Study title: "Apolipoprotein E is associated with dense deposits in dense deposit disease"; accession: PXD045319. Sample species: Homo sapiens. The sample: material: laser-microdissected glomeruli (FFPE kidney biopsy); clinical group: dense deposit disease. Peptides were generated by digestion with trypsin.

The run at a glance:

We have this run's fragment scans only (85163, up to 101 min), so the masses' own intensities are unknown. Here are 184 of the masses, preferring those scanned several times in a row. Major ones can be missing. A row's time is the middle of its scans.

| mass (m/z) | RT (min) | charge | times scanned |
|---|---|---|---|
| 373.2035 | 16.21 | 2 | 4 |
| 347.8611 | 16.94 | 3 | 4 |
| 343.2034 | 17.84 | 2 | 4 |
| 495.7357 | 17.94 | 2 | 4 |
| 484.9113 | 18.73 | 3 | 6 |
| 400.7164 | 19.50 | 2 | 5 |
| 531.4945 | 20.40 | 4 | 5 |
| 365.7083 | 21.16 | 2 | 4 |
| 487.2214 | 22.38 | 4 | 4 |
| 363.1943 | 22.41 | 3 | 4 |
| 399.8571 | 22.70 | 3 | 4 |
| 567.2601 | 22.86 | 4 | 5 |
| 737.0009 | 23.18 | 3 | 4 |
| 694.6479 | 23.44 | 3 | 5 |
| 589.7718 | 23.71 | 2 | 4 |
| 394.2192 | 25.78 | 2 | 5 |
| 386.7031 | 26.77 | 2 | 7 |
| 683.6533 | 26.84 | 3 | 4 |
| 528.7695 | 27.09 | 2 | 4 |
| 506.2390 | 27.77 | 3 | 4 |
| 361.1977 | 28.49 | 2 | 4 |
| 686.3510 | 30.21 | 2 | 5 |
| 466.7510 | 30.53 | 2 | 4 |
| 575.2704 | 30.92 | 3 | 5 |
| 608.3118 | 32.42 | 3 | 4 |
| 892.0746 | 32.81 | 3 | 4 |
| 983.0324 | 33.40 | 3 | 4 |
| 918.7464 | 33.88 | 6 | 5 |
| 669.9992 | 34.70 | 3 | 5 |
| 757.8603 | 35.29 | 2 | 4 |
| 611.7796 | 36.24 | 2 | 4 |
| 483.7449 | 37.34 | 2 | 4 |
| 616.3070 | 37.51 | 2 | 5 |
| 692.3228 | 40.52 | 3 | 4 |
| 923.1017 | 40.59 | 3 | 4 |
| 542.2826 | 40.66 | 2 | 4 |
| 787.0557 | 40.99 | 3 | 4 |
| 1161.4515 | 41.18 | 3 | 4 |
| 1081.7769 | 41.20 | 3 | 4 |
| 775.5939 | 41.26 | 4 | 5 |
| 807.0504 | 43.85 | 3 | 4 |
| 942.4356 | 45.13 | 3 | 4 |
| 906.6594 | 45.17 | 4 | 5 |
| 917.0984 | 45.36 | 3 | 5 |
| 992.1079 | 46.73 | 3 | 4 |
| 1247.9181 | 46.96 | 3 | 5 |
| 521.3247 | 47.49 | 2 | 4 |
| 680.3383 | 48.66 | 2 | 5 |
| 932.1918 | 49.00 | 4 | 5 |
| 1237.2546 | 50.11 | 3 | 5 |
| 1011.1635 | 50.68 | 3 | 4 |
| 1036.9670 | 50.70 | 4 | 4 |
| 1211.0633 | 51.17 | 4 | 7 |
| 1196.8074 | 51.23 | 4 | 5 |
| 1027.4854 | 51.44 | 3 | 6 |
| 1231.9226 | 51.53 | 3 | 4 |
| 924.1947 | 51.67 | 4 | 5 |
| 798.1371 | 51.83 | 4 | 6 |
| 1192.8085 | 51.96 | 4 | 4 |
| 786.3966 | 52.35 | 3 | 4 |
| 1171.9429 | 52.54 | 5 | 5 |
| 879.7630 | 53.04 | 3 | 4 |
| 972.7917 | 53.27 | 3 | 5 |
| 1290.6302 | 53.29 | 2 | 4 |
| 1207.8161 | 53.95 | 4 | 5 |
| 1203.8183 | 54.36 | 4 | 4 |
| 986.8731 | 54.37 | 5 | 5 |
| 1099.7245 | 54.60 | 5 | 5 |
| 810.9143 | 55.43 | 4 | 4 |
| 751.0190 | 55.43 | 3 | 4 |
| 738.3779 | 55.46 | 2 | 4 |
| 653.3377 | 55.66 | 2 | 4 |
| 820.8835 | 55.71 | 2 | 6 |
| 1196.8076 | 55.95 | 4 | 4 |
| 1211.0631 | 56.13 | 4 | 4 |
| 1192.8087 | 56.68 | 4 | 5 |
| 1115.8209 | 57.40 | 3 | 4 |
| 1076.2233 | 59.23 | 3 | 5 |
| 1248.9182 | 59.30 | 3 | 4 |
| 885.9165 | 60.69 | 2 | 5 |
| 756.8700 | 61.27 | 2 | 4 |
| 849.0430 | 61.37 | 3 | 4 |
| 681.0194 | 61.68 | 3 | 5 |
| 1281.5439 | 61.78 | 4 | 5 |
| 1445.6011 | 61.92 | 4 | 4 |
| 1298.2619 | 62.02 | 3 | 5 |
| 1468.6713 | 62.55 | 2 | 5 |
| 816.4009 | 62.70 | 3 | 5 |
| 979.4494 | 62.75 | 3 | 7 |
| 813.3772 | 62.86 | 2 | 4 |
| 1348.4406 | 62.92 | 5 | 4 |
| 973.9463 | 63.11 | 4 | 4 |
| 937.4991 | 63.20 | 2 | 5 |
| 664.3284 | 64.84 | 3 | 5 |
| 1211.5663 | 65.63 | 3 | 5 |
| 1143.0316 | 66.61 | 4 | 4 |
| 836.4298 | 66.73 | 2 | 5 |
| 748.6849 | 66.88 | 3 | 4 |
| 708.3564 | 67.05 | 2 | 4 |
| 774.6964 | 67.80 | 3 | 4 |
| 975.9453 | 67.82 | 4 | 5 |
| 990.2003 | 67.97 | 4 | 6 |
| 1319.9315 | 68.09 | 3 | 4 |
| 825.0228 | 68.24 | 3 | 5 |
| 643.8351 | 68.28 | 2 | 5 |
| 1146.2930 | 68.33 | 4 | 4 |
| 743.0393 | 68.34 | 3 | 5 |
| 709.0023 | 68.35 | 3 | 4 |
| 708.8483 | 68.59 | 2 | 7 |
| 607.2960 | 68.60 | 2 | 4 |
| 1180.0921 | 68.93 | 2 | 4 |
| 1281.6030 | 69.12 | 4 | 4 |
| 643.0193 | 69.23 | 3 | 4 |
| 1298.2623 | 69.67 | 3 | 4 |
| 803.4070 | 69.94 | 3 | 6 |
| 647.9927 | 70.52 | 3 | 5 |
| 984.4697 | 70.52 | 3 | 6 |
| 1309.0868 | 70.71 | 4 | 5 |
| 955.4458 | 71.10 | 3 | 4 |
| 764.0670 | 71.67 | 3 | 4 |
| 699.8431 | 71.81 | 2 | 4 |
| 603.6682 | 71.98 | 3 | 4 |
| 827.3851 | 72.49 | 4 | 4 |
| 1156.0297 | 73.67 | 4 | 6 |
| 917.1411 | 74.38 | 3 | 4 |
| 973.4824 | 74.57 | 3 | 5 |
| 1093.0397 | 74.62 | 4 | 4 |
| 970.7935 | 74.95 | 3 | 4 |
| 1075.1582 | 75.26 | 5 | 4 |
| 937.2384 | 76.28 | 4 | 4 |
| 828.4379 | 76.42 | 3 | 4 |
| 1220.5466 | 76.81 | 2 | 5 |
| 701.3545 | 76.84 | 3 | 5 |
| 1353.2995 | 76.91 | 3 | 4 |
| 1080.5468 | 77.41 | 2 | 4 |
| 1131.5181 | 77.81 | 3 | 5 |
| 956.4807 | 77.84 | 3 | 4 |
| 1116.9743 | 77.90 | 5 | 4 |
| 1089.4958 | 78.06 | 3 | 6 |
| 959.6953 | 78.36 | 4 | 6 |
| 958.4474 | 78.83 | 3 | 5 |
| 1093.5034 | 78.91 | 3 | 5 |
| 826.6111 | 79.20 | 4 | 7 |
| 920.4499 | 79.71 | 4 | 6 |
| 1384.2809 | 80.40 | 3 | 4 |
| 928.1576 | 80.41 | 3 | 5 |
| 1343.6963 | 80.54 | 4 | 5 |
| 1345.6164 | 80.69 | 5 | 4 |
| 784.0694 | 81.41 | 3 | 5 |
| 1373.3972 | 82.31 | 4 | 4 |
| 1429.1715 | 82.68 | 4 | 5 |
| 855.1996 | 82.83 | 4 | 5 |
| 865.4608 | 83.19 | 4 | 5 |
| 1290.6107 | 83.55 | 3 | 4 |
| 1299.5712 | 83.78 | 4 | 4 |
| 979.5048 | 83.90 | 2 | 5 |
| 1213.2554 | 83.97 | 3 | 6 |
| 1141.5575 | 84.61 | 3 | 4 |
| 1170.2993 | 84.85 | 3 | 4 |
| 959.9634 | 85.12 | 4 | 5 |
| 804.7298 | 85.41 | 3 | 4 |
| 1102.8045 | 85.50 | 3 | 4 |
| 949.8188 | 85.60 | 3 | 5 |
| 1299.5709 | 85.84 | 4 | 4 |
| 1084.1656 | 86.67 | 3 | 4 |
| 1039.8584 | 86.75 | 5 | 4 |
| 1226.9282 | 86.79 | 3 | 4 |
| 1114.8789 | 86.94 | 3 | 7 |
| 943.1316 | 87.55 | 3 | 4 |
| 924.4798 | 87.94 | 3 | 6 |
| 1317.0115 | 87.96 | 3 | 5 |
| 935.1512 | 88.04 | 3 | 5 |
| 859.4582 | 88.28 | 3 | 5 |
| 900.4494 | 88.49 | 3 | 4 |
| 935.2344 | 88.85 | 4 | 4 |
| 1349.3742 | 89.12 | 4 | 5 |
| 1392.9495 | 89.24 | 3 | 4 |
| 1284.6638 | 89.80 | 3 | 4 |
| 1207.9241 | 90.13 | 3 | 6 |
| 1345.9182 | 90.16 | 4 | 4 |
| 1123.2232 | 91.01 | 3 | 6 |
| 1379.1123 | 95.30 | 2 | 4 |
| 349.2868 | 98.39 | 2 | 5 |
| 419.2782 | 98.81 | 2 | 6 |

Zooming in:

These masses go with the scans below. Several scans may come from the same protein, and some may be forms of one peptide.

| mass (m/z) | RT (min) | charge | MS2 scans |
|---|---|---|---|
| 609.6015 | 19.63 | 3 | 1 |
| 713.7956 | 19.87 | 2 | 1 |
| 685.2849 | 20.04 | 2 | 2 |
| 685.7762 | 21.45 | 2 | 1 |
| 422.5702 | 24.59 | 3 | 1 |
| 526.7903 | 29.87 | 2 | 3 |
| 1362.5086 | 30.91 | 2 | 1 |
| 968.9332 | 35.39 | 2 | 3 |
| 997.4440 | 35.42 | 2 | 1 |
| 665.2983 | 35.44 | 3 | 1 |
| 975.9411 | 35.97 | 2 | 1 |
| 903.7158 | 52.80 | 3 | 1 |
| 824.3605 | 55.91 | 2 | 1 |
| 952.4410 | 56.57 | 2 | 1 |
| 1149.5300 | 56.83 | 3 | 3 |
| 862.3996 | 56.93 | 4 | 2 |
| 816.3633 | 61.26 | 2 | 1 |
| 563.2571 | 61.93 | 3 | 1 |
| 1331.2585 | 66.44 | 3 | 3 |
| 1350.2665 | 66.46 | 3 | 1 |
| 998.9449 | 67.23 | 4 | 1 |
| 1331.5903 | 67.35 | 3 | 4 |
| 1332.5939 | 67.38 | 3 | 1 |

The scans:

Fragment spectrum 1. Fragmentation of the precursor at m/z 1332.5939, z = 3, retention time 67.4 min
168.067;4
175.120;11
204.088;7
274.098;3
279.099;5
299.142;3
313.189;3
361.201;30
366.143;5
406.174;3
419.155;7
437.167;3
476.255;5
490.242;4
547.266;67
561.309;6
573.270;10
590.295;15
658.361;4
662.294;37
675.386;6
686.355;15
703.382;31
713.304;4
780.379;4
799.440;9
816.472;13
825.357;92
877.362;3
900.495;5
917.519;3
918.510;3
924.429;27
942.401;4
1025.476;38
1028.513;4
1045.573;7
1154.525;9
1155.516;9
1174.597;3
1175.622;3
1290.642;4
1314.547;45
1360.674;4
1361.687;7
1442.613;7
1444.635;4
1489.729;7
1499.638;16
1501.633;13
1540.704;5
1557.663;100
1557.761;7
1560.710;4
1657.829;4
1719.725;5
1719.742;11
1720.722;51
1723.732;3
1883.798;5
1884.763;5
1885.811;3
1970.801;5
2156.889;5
Candidates: no peptide assigned

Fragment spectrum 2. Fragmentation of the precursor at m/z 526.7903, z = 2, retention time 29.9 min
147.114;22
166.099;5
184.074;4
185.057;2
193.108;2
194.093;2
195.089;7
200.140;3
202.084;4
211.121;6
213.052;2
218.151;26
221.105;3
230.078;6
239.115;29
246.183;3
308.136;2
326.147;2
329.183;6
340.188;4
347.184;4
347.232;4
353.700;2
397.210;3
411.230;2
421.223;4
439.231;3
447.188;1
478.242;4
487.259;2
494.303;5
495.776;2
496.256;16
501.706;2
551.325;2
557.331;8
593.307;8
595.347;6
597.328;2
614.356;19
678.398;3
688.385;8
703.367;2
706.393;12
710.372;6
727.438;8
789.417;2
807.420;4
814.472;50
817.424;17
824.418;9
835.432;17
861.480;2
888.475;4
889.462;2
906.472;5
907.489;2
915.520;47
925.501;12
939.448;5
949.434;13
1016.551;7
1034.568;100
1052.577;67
Candidates:
1. HTSLGPLEAK | almost certain, 99%
From: Complement component C8 alpha chain (C8A, P07357)
Fragment annotation: [(1052.577, "parent"), (814.472, "y8"), (915.520, "y9"), (239.115, "b2"), (218.151, "y2"), (147.114, "y1"), (614.356, "y6"), (835.432, "b8"), (817.424, "b8-H2O"), (496.256, "b5"), (706.393, "b7"), (727.438, "y7"), (593.307, "b6"), (557.331, "y5"), (688.385, "b7-H2O"), (211.121, "a2"), (329.183, "y3-H2O"), (906.472, "b9"), (421.223, "b4-H2O"), (478.242, "b5-H2O"), (340.188, "internal PLE"), (200.140, "y2-H2O"), (678.398, "a7"), (439.231, "b4"), (397.210, "internal GPLE"), (221.105, "b2-H2O"), (353.700, "b7++"), (326.147, "b3"), (597.328, "y6-NH3"), (308.136, "b3-H2O")]
Probably mixed in: NDNDTFTVK [z=2] - b2 230.078, y2 246.183, y3 347.232, y4 494.303, y5 595.347, y6 710.372, y7 824.418, y8 939.448

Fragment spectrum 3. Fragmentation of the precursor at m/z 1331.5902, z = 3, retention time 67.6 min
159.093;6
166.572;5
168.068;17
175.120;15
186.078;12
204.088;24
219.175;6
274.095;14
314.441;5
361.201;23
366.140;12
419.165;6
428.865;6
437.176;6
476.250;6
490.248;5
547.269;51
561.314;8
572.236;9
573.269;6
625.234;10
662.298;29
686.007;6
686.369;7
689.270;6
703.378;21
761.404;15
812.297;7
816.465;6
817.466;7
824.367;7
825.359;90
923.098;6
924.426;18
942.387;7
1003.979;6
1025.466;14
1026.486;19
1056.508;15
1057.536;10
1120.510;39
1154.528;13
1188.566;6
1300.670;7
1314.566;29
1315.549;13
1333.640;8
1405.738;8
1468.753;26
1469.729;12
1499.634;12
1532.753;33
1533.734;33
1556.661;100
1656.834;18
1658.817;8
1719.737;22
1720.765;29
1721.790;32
Candidates:
1. AALGYNILTQEDAQSVYDASYYGGQC(cam)ETVYN(deam)GEWR | highly likely, 90%
From: Complement component C8 alpha chain (C8A, P07357)
Fragment annotation: [(1556.661, "y13"), (825.359, "y6"), (547.269, "y4"), (1314.566, "y10"), (662.298, "y5"), (361.201, "y2"), (1719.737, "y14"), (703.378, "b7"), (1656.834, "b16-H2O"), (924.426, "y7"), (175.120, "y1"), (1025.466, "y8"), (1154.528, "y9"), (1499.634, "y12"), (686.369, "b7-NH3"), (159.093, "imm(W)"), (476.250, "b5"), (816.465, "b8"), (573.269, "b6-NH3"), (490.248, "y3")]

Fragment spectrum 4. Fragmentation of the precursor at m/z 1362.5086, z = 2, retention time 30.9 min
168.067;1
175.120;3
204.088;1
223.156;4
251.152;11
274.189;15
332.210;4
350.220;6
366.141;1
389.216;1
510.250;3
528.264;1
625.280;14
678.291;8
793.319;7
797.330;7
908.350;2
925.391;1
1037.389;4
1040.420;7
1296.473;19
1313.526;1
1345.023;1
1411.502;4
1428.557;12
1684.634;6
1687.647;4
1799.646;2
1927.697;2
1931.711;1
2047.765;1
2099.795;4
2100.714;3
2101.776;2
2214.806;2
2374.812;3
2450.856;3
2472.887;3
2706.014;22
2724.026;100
Candidates:
1. HLVC(cam)N(deam)GDQDC(cam)LDGSDEDDC(cam)EDVR | almost certain, 99%
From: Complement component C8 alpha chain (C8A, P07357)
Fragment annotation: [(2724.026, "parent"), (1296.473, "y11"), (274.189, "y2"), (625.280, "b5"), (1428.557, "b12"), (251.152, "b2"), (678.291, "y5"), (793.319, "y6"), (797.330, "b7"), (1040.420, "b9"), (350.220, "b3"), (332.210, "b3-H2O"), (223.156, "a2"), (1037.389, "y8"), (1687.647, "b15"), (1411.502, "y12"), (510.250, "b4"), (2450.856, "b21"), (2374.812, "y20"), (175.120, "y1"), (1799.646, "y15"), (1927.697, "y16"), (908.350, "y7"), (1931.711, "b17"), (1313.526, "b11"), (925.391, "b8"), (389.216, "y3")]

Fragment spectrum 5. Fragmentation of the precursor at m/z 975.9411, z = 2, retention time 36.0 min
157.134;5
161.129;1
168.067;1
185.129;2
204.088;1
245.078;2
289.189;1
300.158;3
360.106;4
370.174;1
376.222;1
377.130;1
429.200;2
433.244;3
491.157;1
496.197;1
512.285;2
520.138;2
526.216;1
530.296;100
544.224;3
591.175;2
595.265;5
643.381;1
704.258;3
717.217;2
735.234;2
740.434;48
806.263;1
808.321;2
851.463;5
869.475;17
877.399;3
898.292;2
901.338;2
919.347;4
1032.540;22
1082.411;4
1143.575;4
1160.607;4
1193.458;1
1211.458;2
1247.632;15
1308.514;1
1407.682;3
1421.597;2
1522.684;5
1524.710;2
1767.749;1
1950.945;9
Candidates: unidentified

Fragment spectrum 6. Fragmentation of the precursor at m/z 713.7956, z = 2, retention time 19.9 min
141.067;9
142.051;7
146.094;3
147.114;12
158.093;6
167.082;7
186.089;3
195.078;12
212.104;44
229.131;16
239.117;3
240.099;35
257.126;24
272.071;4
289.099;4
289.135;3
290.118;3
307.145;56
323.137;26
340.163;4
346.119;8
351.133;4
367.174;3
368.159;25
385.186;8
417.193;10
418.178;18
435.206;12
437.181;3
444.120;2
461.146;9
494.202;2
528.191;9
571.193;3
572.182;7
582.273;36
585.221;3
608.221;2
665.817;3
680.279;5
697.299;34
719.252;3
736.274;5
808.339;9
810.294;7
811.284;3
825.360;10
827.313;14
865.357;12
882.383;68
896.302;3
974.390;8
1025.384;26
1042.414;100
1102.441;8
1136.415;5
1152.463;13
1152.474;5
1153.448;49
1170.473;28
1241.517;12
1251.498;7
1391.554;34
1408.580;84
Candidates:
1. (cam)-QAQC(cam)GQDFQC(cam)K | about even, 60%
From: Complement component C8 alpha chain (C8A, P07357), if the peptide is right
Fragment annotation: [(1042.414, "y8"), (882.383, "y7"), (307.145, "y2"), (1153.448, "y9-NH3"), (582.273, "y4"), (240.099, "b2-NH3"), (697.299, "y5"), (1170.473, "y9"), (1025.384, "y8-NH3"), (368.159, "b3-NH3"), (257.126, "b2"), (418.178, "y3-NH3"), (229.131, "a2"), (827.313, "b7-H2O"), (1152.463, "y9-H2O"), (435.206, "y3"), (865.357, "y7-NH3"), (1241.517, "y10"), (147.114, "y1"), (417.193, "y3-H2O"), (825.360, "y6"), (461.146, "internal C(cam)GQD"), (528.191, "b4-NH3"), (808.339, "y6-NH3"), (346.119, "internal QC(cam)G"), (385.186, "b3"), (974.390, "b8-H2O"), (1102.441, "b9-H2O"), (158.093, "a1"), (680.279, "y5-NH3"), (289.099, "internal QC(cam)"), (289.135, "y2-H2O"), (239.117, "b2-H2O"), (290.118, "y2-NH3"), (186.089, "b1"), (367.174, "b3-H2O")]

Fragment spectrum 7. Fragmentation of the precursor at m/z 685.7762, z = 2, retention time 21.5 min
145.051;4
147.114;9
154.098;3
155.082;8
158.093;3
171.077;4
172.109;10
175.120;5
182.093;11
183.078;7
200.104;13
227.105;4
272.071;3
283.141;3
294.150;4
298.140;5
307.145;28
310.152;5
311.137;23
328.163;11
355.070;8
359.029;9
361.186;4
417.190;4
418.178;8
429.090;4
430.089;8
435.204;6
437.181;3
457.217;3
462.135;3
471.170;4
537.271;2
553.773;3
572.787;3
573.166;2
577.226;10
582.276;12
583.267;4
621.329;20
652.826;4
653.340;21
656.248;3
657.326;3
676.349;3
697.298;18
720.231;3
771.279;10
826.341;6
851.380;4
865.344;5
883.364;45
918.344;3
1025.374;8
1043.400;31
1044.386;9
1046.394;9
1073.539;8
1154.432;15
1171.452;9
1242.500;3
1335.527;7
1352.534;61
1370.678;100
Candidates:
1. QAQC(cam)GQ(deam)DFQC(cam)K | almost certain, 99%
From: Complement component C8 alpha chain (C8A, P07357)
Fragment annotation: [(883.364, "y7"), (1043.400, "y8"), (307.145, "y2"), (311.137, "b3-NH3"), (697.298, "y5"), (1154.432, "y9-NH3"), (200.104, "b2"), (582.276, "y4"), (182.093, "b2-H2O"), (328.163, "b3"), (172.109, "a2"), (771.279, "b7-H2O"), (577.226, "y9-H2O++"), (1171.452, "y9"), (1046.394, "b9-H2O"), (147.114, "y1"), (1025.374, "y8-H2O"), (418.178, "y3-NH3"), (183.078, "b2-NH3"), (435.204, "y3"), (826.341, "y6"), (865.344, "y7-H2O"), (310.152, "b3-H2O"), (471.170, "b4-NH3"), (417.190, "y3-H2O"), (918.344, "b8-H2O"), (1242.500, "y10"), (656.248, "b6-H2O"), (462.135, "internal C(cam)GQ(deam)D")]

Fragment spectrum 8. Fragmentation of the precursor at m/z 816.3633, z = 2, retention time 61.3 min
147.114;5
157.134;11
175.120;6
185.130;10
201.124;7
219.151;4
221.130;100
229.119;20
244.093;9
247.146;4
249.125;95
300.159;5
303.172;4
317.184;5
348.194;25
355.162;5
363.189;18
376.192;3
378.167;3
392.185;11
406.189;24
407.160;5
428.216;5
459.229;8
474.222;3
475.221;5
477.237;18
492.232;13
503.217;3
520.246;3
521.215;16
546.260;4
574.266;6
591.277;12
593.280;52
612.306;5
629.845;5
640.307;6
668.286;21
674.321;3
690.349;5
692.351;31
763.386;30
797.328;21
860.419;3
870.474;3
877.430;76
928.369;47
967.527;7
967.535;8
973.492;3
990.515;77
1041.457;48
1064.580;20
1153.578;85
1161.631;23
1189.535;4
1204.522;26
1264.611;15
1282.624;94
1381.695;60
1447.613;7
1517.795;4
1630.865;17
Candidates:
1. ALDQYLMEFN(deam)AC(cam)R | almost certain, 99%
From: Complement component C8 alpha chain (C8A, P07357)
Fragment annotation: [(1041.457, "y8"), (928.369, "y7"), (1204.522, "y9"), (406.189, "y3"), (668.286, "y5"), (797.328, "y6"), (521.215, "y4"), (591.277, "b5"), (157.134, "a2"), (185.130, "b2"), (1447.613, "y11"), (175.120, "y1"), (428.216, "b4"), (300.159, "b3"), (407.160, "internal DQY"), (520.246, "internal LDQY")]

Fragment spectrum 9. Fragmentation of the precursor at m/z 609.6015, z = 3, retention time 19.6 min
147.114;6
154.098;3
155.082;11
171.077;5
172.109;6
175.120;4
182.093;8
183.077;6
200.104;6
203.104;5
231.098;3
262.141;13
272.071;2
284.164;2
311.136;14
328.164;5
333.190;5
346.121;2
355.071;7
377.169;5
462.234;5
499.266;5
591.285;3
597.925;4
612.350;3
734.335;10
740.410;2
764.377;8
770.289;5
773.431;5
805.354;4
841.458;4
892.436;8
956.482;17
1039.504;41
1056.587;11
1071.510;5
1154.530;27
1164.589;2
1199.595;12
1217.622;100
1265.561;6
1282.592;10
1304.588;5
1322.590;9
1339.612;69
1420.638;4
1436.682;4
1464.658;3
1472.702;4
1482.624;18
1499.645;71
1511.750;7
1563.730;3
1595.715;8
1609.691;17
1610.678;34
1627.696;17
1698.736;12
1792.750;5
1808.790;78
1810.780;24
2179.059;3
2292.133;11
Compared with scan 7, the neutral mass is about 456.24 Da heavier. Shared peaks include scan 7's b2 and b3. Moved by the same mass: that scan's y6 to 1282.592 (y10 here), y7 to 1339.612 (y11 here), y8 to 1499.645 (y12 here), y9 to 1627.696 (y13 here), y10 to 1698.736 (y14 here).
Candidates:
1. QAQC(cam)GQDFQC(cam)K(me)ETGR | highly likely, 90%
From: Complement component C8 alpha chain (C8A, P07357)
Fragment annotation: [(1499.645, "y12"), (1339.612, "y11"), (1039.504, "y8"), (1610.678, "y13-NH3"), (1154.530, "y9"), (1482.624, "y12-NH3"), (1627.696, "y13"), (1609.691, "y13-H2O"), (311.136, "b3-NH3"), (1698.736, "y14"), (1282.592, "y10"), (1322.590, "y11-NH3"), (764.377, "y6"), (892.436, "y7"), (182.093, "b2-H2O"), (200.104, "b2"), (172.109, "a2"), (183.077, "b2-NH3"), (1265.561, "y10-NH3"), (770.289, "b7-H2O"), (328.164, "b3"), (462.234, "y4"), (333.190, "y3"), (203.104, "internal ET-CO"), (175.120, "y1"), (805.354, "y13-H2O++"), (231.098, "internal ET"), (346.121, "internal QC(cam)G")]

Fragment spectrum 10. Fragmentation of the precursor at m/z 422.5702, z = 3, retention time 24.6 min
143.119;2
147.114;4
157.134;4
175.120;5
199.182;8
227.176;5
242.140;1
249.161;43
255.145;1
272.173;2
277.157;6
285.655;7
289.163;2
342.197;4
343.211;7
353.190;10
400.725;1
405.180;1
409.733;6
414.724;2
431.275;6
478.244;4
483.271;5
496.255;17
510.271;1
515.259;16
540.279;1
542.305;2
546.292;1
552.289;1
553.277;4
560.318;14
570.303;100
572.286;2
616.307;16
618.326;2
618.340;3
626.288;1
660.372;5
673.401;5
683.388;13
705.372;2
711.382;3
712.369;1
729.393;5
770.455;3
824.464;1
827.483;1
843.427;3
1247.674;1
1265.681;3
Relative to scan 2, the neutral mass is about 213.12 Da heavier. Recurring here: scan 2's b5. Shifted by that mass: scan 2's y2 to 431.275 (y3 here), y5 to 770.455 (y6 here), y6 to 827.483 (y7 here).
Candidates:
1. HTSLGPLEAK(cam)R | more likely than not, 75%
From: Complement component C8 alpha chain (C8A, P07357), if the peptide is right
Fragment annotation: [(496.255, "b5"), (560.318, "y4"), (343.211, "y2-NH3"), (431.275, "y3"), (175.120, "y1"), (673.401, "y5"), (478.244, "b5-H2O"), (770.455, "y6"), (542.305, "y4-H2O"), (827.483, "y7")]

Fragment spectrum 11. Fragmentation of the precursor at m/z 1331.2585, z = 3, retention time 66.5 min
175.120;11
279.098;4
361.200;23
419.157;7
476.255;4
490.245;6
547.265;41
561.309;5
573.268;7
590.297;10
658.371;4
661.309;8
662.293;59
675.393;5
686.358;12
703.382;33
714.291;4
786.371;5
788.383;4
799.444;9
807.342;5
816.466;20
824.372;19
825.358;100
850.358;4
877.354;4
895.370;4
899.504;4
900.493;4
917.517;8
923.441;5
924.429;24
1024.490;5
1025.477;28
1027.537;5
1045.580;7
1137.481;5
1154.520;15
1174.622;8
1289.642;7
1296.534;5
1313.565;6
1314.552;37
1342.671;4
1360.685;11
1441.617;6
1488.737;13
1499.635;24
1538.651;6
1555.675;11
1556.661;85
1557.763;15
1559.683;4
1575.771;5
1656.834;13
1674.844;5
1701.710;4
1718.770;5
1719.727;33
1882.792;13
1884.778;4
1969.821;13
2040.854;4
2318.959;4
Compared with scan 3, this peptide measures about 1.00 Da lighter. Recurring here: scan 3's b5, b7, b8, y1, y2, y3 and y4. Moved by the same mass: that scan's y5 to 661.309, y6 to 824.372, y7 to 923.441, y8 to 1024.490, y10 to 1313.565.
Candidates:
1. AALGYNILTQEDAQSVYDASYYGGQC(cam)ETVYNGEWR | almost certain, 99%
From: Complement component C8 alpha chain (C8A, P07357)
Fragment annotation: [(547.265, "y4"), (703.382, "b7"), (361.200, "y2"), (816.466, "b8"), (824.372, "y6"), (1557.763, "b15-H2O"), (1656.834, "b16-H2O"), (1488.737, "b14"), (686.358, "b7-NH3"), (1360.685, "b13"), (1555.675, "y13"), (175.120, "y1"), (590.297, "b6"), (799.444, "b8-NH3"), (1174.622, "b11"), (661.309, "y5"), (917.517, "b9"), (1289.642, "b12"), (573.268, "b6-NH3"), (1045.580, "b10"), (490.245, "y3"), (1313.565, "y10"), (1441.617, "y11"), (1538.651, "y13-NH3"), (1575.771, "b15"), (1024.490, "y8"), (807.342, "y6-NH3"), (1296.534, "y10-NH3"), (1674.844, "b16"), (923.441, "y7"), (476.255, "b5"), (279.098, "internal YD"), (900.493, "b9-NH3"), (1701.710, "y14-NH3"), (899.504, "b9-H2O"), (1342.671, "b13-H2O")]

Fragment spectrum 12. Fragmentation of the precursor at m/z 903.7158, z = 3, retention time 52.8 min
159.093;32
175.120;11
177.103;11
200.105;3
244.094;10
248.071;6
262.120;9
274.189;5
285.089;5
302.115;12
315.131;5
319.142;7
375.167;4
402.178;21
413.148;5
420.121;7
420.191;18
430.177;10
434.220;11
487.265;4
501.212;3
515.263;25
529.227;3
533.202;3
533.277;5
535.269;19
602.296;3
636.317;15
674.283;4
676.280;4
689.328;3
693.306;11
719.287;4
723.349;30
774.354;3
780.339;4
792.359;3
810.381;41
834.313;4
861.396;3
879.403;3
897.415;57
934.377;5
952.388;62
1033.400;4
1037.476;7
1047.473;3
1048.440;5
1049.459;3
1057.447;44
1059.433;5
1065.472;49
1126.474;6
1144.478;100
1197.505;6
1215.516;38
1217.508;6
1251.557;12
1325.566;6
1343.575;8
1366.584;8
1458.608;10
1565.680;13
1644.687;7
Candidates:
1. (cam)-FGGTIC(cam)SGDIWDQASC(cam)SSSTTC(cam)VR | more likely than not, 65%
From: Complement component C8 alpha chain (C8A, P07357), if the peptide is right
Fragment annotation: [(1144.478, "y10"), (952.388, "b9"), (897.415, "y8"), (1065.472, "b10"), (1057.447, "y9"), (810.381, "y7"), (1215.516, "y11"), (159.093, "imm(W)"), (723.349, "y6"), (515.263, "b5-H2O"), (402.178, "b4-H2O"), (535.269, "y4"), (420.191, "b4"), (636.317, "y5"), (1565.680, "b14"), (302.115, "internal WD"), (1251.557, "b11"), (175.120, "y1"), (693.306, "b6"), (434.220, "y3"), (177.103, "a1"), (1458.608, "y13"), (430.177, "internal WDQ"), (244.094, "internal DQ"), (262.120, "b2"), (1343.575, "y12"), (1366.584, "b12"), (1644.687, "y14"), (1037.476, "a10"), (319.142, "b3"), (420.121, "internal C(cam)SGD"), (1325.566, "y12-H2O"), (1126.474, "y10-H2O"), (1197.505, "y11-H2O"), (248.071, "internal C(cam)S"), (533.277, "b5"), (934.377, "b9-H2O"), (274.189, "y2"), (315.131, "internal DQA"), (780.339, "b7"), (529.227, "y9++"), (879.403, "y8-H2O"), (501.212, "internal WDQA"), (200.105, "internal QA")]

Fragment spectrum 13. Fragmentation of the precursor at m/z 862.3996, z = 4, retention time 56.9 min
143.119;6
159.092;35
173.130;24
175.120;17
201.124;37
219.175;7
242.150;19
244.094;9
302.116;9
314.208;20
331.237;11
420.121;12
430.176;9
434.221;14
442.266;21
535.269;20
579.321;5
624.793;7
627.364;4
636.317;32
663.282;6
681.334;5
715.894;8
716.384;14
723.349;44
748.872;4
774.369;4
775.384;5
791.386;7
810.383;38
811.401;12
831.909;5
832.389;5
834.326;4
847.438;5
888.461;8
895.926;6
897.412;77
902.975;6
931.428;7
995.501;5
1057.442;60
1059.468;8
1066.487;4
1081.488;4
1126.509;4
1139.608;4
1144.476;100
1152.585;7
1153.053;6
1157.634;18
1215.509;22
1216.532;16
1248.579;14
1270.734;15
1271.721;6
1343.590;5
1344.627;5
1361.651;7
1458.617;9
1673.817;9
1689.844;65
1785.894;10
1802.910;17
Candidates:
1. SLLQPNK(me)FGGTIC(cam)SGDIWDQASC(cam)SSSTTC(cam)VR | more likely than not, 80%
From: Complement component C8 alpha chain (C8A, P07357), if the peptide is right
Fragment annotation: [(1144.476, "y10"), (897.412, "y8"), (1689.844, "b16"), (1057.442, "y9"), (723.349, "y6"), (810.383, "y7"), (201.124, "b2"), (159.092, "imm(W)"), (636.317, "y5"), (173.130, "a2"), (1215.509, "y11"), (442.266, "b4"), (535.269, "y4"), (314.208, "b3"), (242.150, "internal LQ"), (1157.634, "b11"), (175.120, "y1"), (1802.910, "b17"), (1270.734, "b12"), (434.221, "y3"), (420.121, "internal C(cam)SGD"), (1785.894, "b17-NH3"), (430.176, "internal WDQ"), (302.116, "internal WD"), (244.094, "internal DQ"), (1458.617, "y13"), (663.282, "y12-H2O++"), (579.321, "b11++"), (1343.590, "y12"), (1139.608, "b11-H2O")]

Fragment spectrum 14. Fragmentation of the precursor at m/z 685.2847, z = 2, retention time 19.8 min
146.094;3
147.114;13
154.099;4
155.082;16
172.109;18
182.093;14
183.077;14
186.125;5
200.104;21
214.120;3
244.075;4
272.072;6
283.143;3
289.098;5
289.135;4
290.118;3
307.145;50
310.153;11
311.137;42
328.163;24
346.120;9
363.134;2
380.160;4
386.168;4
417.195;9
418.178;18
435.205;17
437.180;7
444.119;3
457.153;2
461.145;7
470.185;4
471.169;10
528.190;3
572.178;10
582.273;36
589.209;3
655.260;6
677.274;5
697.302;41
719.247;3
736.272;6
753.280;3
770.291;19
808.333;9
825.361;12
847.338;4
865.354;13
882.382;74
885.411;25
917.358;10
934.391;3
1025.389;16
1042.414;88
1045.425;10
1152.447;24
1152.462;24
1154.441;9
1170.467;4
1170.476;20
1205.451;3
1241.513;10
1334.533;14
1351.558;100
Compared with scan 7, the neutral mass is about 0.98 Da lighter. The peaks in common include that scan's b2, b3, y1, y2, y3, y4 and y5. Moved by the same mass: scan 7's y6 to 825.361, y7 to 882.382, y8 to 1042.414, y9 to 1170.467, y10 to 1241.513.
Candidates:
1. QAQC(cam)GQDFQC(cam)K | almost certain, 99%
From: Complement component C8 alpha chain (C8A, P07357)
Fragment annotation: [(1042.414, "y8"), (882.382, "y7"), (307.145, "y2"), (311.137, "b3-NH3"), (697.302, "y5"), (582.273, "y4"), (328.163, "b3"), (1152.462, "y9-H2O"), (200.104, "b2"), (770.291, "b7-H2O"), (418.178, "y3-NH3"), (172.109, "a2"), (435.205, "y3"), (1025.389, "y8-NH3"), (182.093, "b2-H2O"), (183.077, "b2-NH3"), (147.114, "y1"), (865.354, "y7-NH3"), (825.361, "y6"), (310.153, "b3-H2O"), (471.169, "b4-NH3"), (917.358, "b8-H2O"), (1045.425, "b9-H2O"), (1241.513, "y10"), (808.333, "y6-NH3"), (346.120, "internal QC(cam)G"), (417.195, "y3-H2O"), (461.145, "internal C(cam)GQD"), (655.260, "b6-H2O"), (289.098, "internal QC(cam)"), (1170.467, "y9"), (470.185, "b4-H2O"), (289.135, "y2-H2O"), (1205.451, "b10-H2O"), (528.190, "b5-NH3"), (290.118, "y2-NH3")]

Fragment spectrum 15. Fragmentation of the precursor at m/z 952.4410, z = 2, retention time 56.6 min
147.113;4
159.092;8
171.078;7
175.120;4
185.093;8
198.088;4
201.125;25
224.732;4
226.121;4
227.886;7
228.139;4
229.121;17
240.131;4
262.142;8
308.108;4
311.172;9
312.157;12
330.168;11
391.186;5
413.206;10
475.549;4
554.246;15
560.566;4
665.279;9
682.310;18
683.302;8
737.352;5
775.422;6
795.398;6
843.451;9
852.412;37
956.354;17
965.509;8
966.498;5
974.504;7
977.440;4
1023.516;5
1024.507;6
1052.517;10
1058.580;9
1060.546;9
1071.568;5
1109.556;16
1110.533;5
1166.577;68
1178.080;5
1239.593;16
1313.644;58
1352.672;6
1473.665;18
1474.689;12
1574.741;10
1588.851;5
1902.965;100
Candidates:
1. DITTC(cam)FGGSLGIQYEDK | almost certain, 99%
From: Complement component C8 alpha chain (C8A, P07357)
Fragment annotation: [(1166.577, "y11"), (1313.644, "y12"), (852.412, "y7"), (201.125, "a2"), (682.310, "y5"), (1473.665, "y13"), (229.121, "b2"), (1109.556, "y10"), (554.246, "y4"), (312.157, "b3-H2O"), (330.168, "b3"), (413.206, "b4-H2O"), (1052.517, "y9"), (1574.741, "y14"), (665.279, "y5-NH3"), (965.509, "y8"), (262.142, "y2"), (795.398, "y6"), (737.352, "y13++"), (391.186, "y3"), (147.113, "y1"), (308.108, "internal C(cam)F")]

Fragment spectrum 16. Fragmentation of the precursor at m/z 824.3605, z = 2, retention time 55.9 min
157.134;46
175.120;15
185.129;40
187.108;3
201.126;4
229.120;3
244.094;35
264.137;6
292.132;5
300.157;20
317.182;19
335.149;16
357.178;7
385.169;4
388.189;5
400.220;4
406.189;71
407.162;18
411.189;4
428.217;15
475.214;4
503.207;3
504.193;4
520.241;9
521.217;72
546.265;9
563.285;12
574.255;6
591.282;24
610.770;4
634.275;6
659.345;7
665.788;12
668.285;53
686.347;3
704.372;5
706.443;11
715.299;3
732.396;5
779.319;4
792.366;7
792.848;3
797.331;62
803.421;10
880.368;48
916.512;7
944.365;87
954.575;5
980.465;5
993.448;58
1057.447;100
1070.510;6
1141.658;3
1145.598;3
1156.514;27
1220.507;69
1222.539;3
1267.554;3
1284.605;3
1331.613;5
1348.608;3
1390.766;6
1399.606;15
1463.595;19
Relative to scan 8, this peptide measures about 15.99 Da heavier. Recurring here: that scan's b3, b4, b5, y1, y3, y4, y5 and y6. Moved by the same mass: scan 8's y7 to 944.365, y8 to 1057.447, y9 to 1220.507, y11 to 1463.595.
Candidates:
1. ALDQYLM(ox)EFN(deam)AC(cam)R | almost certain, 99%
From: Complement component C8 alpha chain (C8A, P07357)
Fragment annotation: [(1057.447, "y8"), (944.365, "y7"), (521.217, "y4"), (406.189, "y3"), (1220.507, "y9"), (797.331, "y6"), (993.448, "y8-CH4SO"), (668.285, "y5"), (880.368, "y7-CH4SO"), (157.134, "a2"), (185.129, "b2"), (244.094, "internal DQ"), (1156.514, "y9-CH4SO"), (591.282, "b5"), (300.157, "b3"), (1463.595, "y11"), (407.162, "internal DQY"), (335.149, "y2"), (175.120, "y1"), (428.217, "b4"), (1399.606, "y11-CH4SO"), (563.285, "a5"), (665.788, "y10-H2O++"), (520.241, "internal LDQY"), (792.366, "parent-CH4SO++"), (357.178, "internal LDQ"), (264.137, "internal QY-CO"), (574.255, "b5-NH3"), (704.372, "b6"), (292.132, "internal QY"), (779.319, "y6-H2O"), (411.189, "b4-NH3"), (400.220, "a4"), (201.126, "internal LD-CO"), (504.193, "y4-NH3"), (686.347, "b6-H2O"), (503.207, "y4-H2O"), (229.120, "internal LD")]

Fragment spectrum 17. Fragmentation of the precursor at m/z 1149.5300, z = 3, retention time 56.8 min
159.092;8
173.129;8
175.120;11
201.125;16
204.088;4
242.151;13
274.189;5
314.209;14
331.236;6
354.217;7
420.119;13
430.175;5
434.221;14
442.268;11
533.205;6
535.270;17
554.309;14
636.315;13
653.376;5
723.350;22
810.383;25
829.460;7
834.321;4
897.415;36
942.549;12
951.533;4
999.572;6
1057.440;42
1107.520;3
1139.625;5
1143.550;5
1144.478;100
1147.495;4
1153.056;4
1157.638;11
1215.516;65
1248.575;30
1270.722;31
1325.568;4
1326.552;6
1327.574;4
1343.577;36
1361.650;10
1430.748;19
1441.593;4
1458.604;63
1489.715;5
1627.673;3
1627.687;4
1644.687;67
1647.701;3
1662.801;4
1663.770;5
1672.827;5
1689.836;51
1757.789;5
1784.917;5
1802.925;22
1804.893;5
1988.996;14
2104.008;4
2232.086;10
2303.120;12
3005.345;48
Candidates:
1. SLLQPNK(me)FGGTIC(cam)SGDIWDQASC(cam)SSSTTC(cam)VR | more likely than not, 80%
From: Complement component C8 alpha chain (C8A, P07357), if the peptide is right
Fragment annotation: [(1144.478, "y10"), (1644.687, "y14"), (1215.516, "y11"), (1458.604, "y13"), (1689.836, "b16"), (3005.345, "y27"), (1057.440, "y9"), (897.415, "y8"), (1343.577, "y12"), (1270.722, "b12"), (810.383, "y7"), (1802.925, "b17"), (723.350, "y6"), (1430.748, "b13"), (535.270, "y4"), (201.125, "b2"), (314.209, "b3"), (1988.996, "b18"), (434.221, "y3"), (242.151, "internal LQ"), (420.119, "internal C(cam)SGD"), (636.315, "y5"), (942.549, "b8"), (2303.120, "b21"), (175.120, "y1"), (442.268, "b4"), (1157.638, "b11"), (2232.086, "b20"), (173.129, "a2"), (159.092, "imm(W)"), (354.217, "internal PNK(me)"), (999.572, "b9"), (1784.917, "b17-H2O"), (1143.550, "b21-NH3++"), (430.175, "internal WDQ"), (274.189, "y2"), (1139.625, "b11-H2O"), (1325.568, "y12-H2O")]

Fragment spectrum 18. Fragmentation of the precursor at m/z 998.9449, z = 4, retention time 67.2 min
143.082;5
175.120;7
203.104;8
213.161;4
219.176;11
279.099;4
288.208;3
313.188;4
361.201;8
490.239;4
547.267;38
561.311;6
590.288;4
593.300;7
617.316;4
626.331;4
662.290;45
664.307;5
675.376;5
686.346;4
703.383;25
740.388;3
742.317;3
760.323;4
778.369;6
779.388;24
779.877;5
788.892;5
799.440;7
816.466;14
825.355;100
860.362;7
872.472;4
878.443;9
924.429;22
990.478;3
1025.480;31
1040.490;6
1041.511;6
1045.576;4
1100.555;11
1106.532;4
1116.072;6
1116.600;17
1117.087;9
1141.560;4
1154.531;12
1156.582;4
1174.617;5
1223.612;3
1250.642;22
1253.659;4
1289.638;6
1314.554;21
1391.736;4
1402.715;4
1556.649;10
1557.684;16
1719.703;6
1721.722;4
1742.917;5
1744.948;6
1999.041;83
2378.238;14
The same neutral mass as scan 3, in a different charge state and at about the same time. Shared peaks include scan 3's y5, y6, y7, y8, y9, y10, y13 and y14.
Candidates:
1. AALGYNILTQEDAQSVYDASYYGGQC(cam)ETVYN(deam)GEWR | almost certain, 99%
From: Complement component C8 alpha chain (C8A, P07357)
Fragment annotation: [(825.355, "y6"), (662.290, "y5"), (547.267, "y4"), (1025.480, "y8"), (703.383, "b7"), (924.429, "y7"), (1314.554, "y10"), (816.466, "b8"), (1154.531, "y9"), (1556.649, "y13"), (361.201, "y2"), (799.440, "b8-NH3"), (860.362, "y14++"), (175.120, "y1"), (1719.703, "y14"), (1289.638, "b12"), (1174.617, "b11"), (143.082, "b2"), (686.346, "b7-NH3"), (590.288, "b6"), (313.188, "b4"), (279.099, "internal YD"), (490.239, "y3"), (1045.576, "b10")]

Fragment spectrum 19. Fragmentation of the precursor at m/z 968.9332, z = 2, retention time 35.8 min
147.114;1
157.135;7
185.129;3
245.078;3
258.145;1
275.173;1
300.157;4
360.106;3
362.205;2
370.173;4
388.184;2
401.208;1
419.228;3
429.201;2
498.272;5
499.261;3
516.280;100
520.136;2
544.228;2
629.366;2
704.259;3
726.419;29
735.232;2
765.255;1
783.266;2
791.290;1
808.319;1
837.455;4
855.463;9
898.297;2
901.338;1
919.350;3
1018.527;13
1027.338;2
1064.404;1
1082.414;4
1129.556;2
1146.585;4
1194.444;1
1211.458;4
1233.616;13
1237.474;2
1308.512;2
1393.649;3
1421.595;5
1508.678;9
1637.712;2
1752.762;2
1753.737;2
Candidates:
1. AIDEDC(cam)SQYEPIPGSQK | almost certain, 99%
From: Complement component C8 alpha chain (C8A, P07357)
Fragment annotation: [(516.280, "y5"), (726.419, "y7"), (1018.527, "y9"), (1233.616, "y11"), (855.463, "y8"), (1508.678, "y13"), (157.135, "a2"), (498.272, "y5-H2O"), (1421.595, "b12"), (1211.458, "b10"), (837.455, "y8-H2O"), (300.157, "b3"), (1146.585, "y10"), (370.173, "internal PGSQ"), (1082.414, "b9"), (919.350, "b8"), (419.228, "y4"), (1393.649, "y12"), (245.078, "internal DE"), (185.129, "b2"), (704.259, "b6"), (360.106, "internal DED"), (1129.556, "y10-NH3"), (362.205, "y3"), (544.228, "b5"), (429.201, "b4"), (1637.712, "y14"), (1308.512, "b11"), (1752.762, "y15"), (520.136, "internal DEDC(cam)"), (629.366, "y6"), (791.290, "b7"), (275.173, "y2"), (901.338, "b8-H2O"), (258.145, "y2-NH3"), (147.114, "y1"), (401.208, "a4"), (1064.404, "b9-H2O")]

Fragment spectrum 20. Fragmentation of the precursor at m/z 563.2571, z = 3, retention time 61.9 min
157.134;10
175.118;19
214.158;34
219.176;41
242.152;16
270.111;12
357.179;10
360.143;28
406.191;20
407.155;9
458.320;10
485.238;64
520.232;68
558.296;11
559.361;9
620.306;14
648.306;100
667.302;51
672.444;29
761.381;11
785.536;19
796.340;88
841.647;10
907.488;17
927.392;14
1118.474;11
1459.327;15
Candidates:
1. (cam)-ALDQYLMEFNAC(cam)R | more likely than not, 75%
From: Complement component C8 alpha chain (C8A, P07357), if the peptide is right
Fragment annotation: [(648.306, "b5"), (796.340, "y6"), (520.232, "y4"), (485.238, "b4"), (667.302, "y5"), (214.158, "a2"), (406.191, "y3"), (175.118, "y1"), (242.152, "b2"), (620.306, "a5"), (927.392, "y7"), (761.381, "b6"), (357.179, "b3")]

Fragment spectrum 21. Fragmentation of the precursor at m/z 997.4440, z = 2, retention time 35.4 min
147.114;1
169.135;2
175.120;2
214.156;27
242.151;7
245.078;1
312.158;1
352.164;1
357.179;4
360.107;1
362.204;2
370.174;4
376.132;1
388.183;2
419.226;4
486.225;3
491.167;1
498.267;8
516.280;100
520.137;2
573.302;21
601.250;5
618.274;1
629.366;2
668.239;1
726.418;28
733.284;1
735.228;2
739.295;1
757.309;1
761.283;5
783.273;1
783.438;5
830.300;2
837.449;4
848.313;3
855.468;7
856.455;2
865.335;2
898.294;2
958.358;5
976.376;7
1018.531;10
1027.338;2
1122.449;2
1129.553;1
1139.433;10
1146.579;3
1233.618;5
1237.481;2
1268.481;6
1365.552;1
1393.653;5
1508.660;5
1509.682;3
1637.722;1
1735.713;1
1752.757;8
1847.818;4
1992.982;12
Against scan 19, the neutral mass is about 57.02 Da heavier. The peaks in common include that scan's y8, y9, y10, y11, y12, y13, y14 and y15. Moved by the same mass: scan 19's b2 to 242.151, b3 to 357.179, b4 to 486.225, b5 to 601.250, b6 to 761.283.
Candidates:
1. (cam)-AIDEDC(cam)SQYEPIPGSQK | more likely than not, 70%
From: Complement component C8 alpha chain (C8A, P07357), if the peptide is right
Fragment annotation: [(516.280, "y5"), (726.418, "y7"), (214.156, "a2"), (1018.531, "y9"), (1139.433, "b9"), (1752.757, "y15"), (498.267, "y5-H2O"), (855.468, "y8"), (242.151, "b2"), (976.376, "b8"), (1268.481, "b10"), (958.358, "b8-H2O"), (761.283, "b6"), (1233.618, "y11"), (601.250, "b5"), (1508.660, "y13"), (1393.653, "y12"), (837.449, "y8-H2O"), (357.179, "b3"), (419.226, "y4"), (1847.818, "y16-H2O"), (370.174, "internal PGSQ"), (1146.579, "y10"), (486.225, "b4"), (848.313, "b7"), (520.137, "internal DEDC(cam)"), (830.300, "b7-H2O"), (629.366, "y6"), (362.204, "y3"), (360.107, "internal DED"), (1735.713, "y15-NH3"), (1365.552, "b11"), (376.132, "internal C(cam)SQ"), (1637.722, "y14"), (245.078, "internal DE"), (733.284, "a6"), (147.114, "y1"), (1129.553, "y10-NH3")]

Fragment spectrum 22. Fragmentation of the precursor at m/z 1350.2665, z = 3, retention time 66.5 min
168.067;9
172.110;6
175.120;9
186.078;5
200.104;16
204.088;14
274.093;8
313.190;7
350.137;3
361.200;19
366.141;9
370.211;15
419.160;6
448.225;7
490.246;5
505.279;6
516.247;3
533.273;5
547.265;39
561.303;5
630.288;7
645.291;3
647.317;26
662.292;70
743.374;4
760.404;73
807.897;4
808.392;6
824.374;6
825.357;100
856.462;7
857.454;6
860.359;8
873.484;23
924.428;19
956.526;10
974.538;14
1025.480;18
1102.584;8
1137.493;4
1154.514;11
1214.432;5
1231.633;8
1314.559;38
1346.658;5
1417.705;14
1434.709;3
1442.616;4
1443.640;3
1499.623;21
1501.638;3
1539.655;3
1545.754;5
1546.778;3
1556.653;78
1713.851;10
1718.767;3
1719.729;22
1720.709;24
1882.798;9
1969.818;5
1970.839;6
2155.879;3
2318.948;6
Compared with scan 11, this peptide measures about 57.02 Da heavier. Shared peaks include scan 11's y1, y2, y3, y4 and y6. Shifted by that mass: that scan's b5 to 533.273, b6 to 647.317, b7 to 760.404, b8 to 873.484, b9 to 974.538.
Candidates:
1. (cam)-AALGYNILTQEDAQSVYDASYYGGQC(cam)ETVYNGEWR | more likely than not, 75%
From: Complement component C8 alpha chain (C8A, P07357), if the peptide is right
Fragment annotation: [(760.404, "b7"), (547.265, "y4"), (647.317, "b6"), (873.484, "b8"), (361.200, "y2"), (200.104, "b2"), (370.211, "b4"), (974.538, "b9"), (1417.705, "b13"), (1713.851, "b16-H2O"), (956.526, "b9-H2O"), (175.120, "y1"), (1102.584, "b10"), (1231.633, "b11"), (313.190, "b3"), (630.288, "b6-NH3"), (856.462, "b8-NH3"), (172.110, "a2"), (824.374, "y6"), (505.279, "a5"), (1545.754, "b14"), (1346.658, "b12"), (533.273, "b5"), (490.246, "y3"), (743.374, "b7-NH3"), (350.137, "internal YDA")]

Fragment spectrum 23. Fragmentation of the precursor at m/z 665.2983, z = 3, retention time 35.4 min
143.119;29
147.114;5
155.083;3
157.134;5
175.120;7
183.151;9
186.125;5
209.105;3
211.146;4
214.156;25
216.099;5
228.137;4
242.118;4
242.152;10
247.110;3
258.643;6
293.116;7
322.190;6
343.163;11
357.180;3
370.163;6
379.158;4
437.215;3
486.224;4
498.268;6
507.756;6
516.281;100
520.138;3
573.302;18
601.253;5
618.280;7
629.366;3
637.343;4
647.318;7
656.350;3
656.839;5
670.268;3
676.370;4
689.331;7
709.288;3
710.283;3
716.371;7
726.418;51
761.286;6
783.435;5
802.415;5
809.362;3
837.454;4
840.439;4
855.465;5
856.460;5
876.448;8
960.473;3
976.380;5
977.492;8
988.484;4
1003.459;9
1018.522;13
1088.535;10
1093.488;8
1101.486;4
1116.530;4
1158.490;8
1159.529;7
Against scan 19, the neutral mass is about 57.02 Da heavier. The peaks in common include that scan's y1, y5, y6, y7, y8 and y9. Moved by the same mass: scan 19's b2 to 242.152, b3 to 357.180, b4 to 486.224, b5 to 601.253, b6 to 761.286.
Candidates:
1. (cam)-AIDEDC(cam)SQYEPIPGSQK | more likely than not, 70%
From: Complement component C8 alpha chain (C8A, P07357), if the peptide is right
Fragment annotation: [(516.281, "y5"), (726.418, "y7"), (214.156, "a2"), (1018.522, "y9"), (242.152, "b2"), (183.151, "internal PI-CO"), (293.116, "internal YE"), (498.268, "y5-H2O"), (761.286, "b6"), (258.643, "y5++"), (601.253, "b5"), (147.114, "y1"), (976.380, "b8"), (216.099, "internal SQ"), (855.465, "y8"), (486.224, "b4"), (837.454, "y8-H2O"), (211.146, "internal PI"), (357.180, "b3"), (520.138, "internal DEDC(cam)"), (155.083, "internal PG"), (629.366, "y6")]

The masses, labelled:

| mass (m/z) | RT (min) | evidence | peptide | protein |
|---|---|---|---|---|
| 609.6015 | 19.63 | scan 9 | QAQC(cam)GQDFQC(cam)K(me)ETGR | C8A |
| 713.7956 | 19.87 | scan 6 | (cam)-QAQC(cam)GQDFQC(cam)K (uncertain) | C8A, if the peptide is right |
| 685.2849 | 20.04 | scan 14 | QAQC(cam)GQDFQC(cam)K | C8A |
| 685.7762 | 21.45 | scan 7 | QAQC(cam)GQ(deam)DFQC(cam)K | C8A |
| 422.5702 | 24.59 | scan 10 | HTSLGPLEAK(cam)R (uncertain) | C8A, if the peptide is right |
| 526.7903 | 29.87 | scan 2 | HTSLGPLEAK | C8A |
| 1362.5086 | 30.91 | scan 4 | HLVC(cam)N(deam)GDQDC(cam)LDGSDEDDC(cam)EDVR | C8A |
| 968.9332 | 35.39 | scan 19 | AIDEDC(cam)SQYEPIPGSQK | C8A |
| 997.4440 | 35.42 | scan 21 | (cam)-AIDEDC(cam)SQYEPIPGSQK (uncertain) | C8A, if the peptide is right |
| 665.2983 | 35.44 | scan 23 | (cam)-AIDEDC(cam)SQYEPIPGSQK (uncertain) | C8A, if the peptide is right |
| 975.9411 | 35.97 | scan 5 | unlabelled | - |
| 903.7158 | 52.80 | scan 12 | (cam)-FGGTIC(cam)SGDIWDQASC(cam)SSSTTC(cam)VR (uncertain) | C8A, if the peptide is right |
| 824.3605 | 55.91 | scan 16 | ALDQYLM(ox)EFN(deam)AC(cam)R | C8A |
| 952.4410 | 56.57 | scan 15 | DITTC(cam)FGGSLGIQYEDK | C8A |
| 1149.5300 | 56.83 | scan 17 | SLLQPNK(me)FGGTIC(cam)SGDIWDQASC(cam)SSSTTC(cam)VR (uncertain) | C8A, if the peptide is right |
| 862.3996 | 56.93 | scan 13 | SLLQPNK(me)FGGTIC(cam)SGDIWDQASC(cam)SSSTTC(cam)VR (uncertain) | C8A, if the peptide is right |
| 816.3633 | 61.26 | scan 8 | ALDQYLMEFN(deam)AC(cam)R | C8A |
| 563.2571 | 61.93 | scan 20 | (cam)-ALDQYLMEFNAC(cam)R (uncertain) | C8A, if the peptide is right |
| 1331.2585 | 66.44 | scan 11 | AALGYNILTQEDAQSVYDASYYGGQC(cam)ETVYNGEWR | C8A |
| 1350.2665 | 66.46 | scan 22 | (cam)-AALGYNILTQEDAQSVYDASYYGGQC(cam)ETVYNGEWR (uncertain) | C8A, if the peptide is right |
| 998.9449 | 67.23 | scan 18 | AALGYNILTQEDAQSVYDASYYGGQC(cam)ETVYN(deam)GEWR | C8A |
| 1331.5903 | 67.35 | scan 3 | AALGYNILTQEDAQSVYDASYYGGQC(cam)ETVYN(deam)GEWR | C8A |
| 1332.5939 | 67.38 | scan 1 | unlabelled | - |

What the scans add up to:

- Scans 2, 3, 4, 7, 8, 9, 11, 14, 15, 16, 18 and 19: 8 peptides of Complement component C8 alpha chain (C8A, P07357). These scans cover residues 93-107, 112-186, 371-387, 470-479 and 486-498 of its 584 residues. Scans 6, 10, 12, 13, 17, 20, 21, 22 and 23 may belong here too.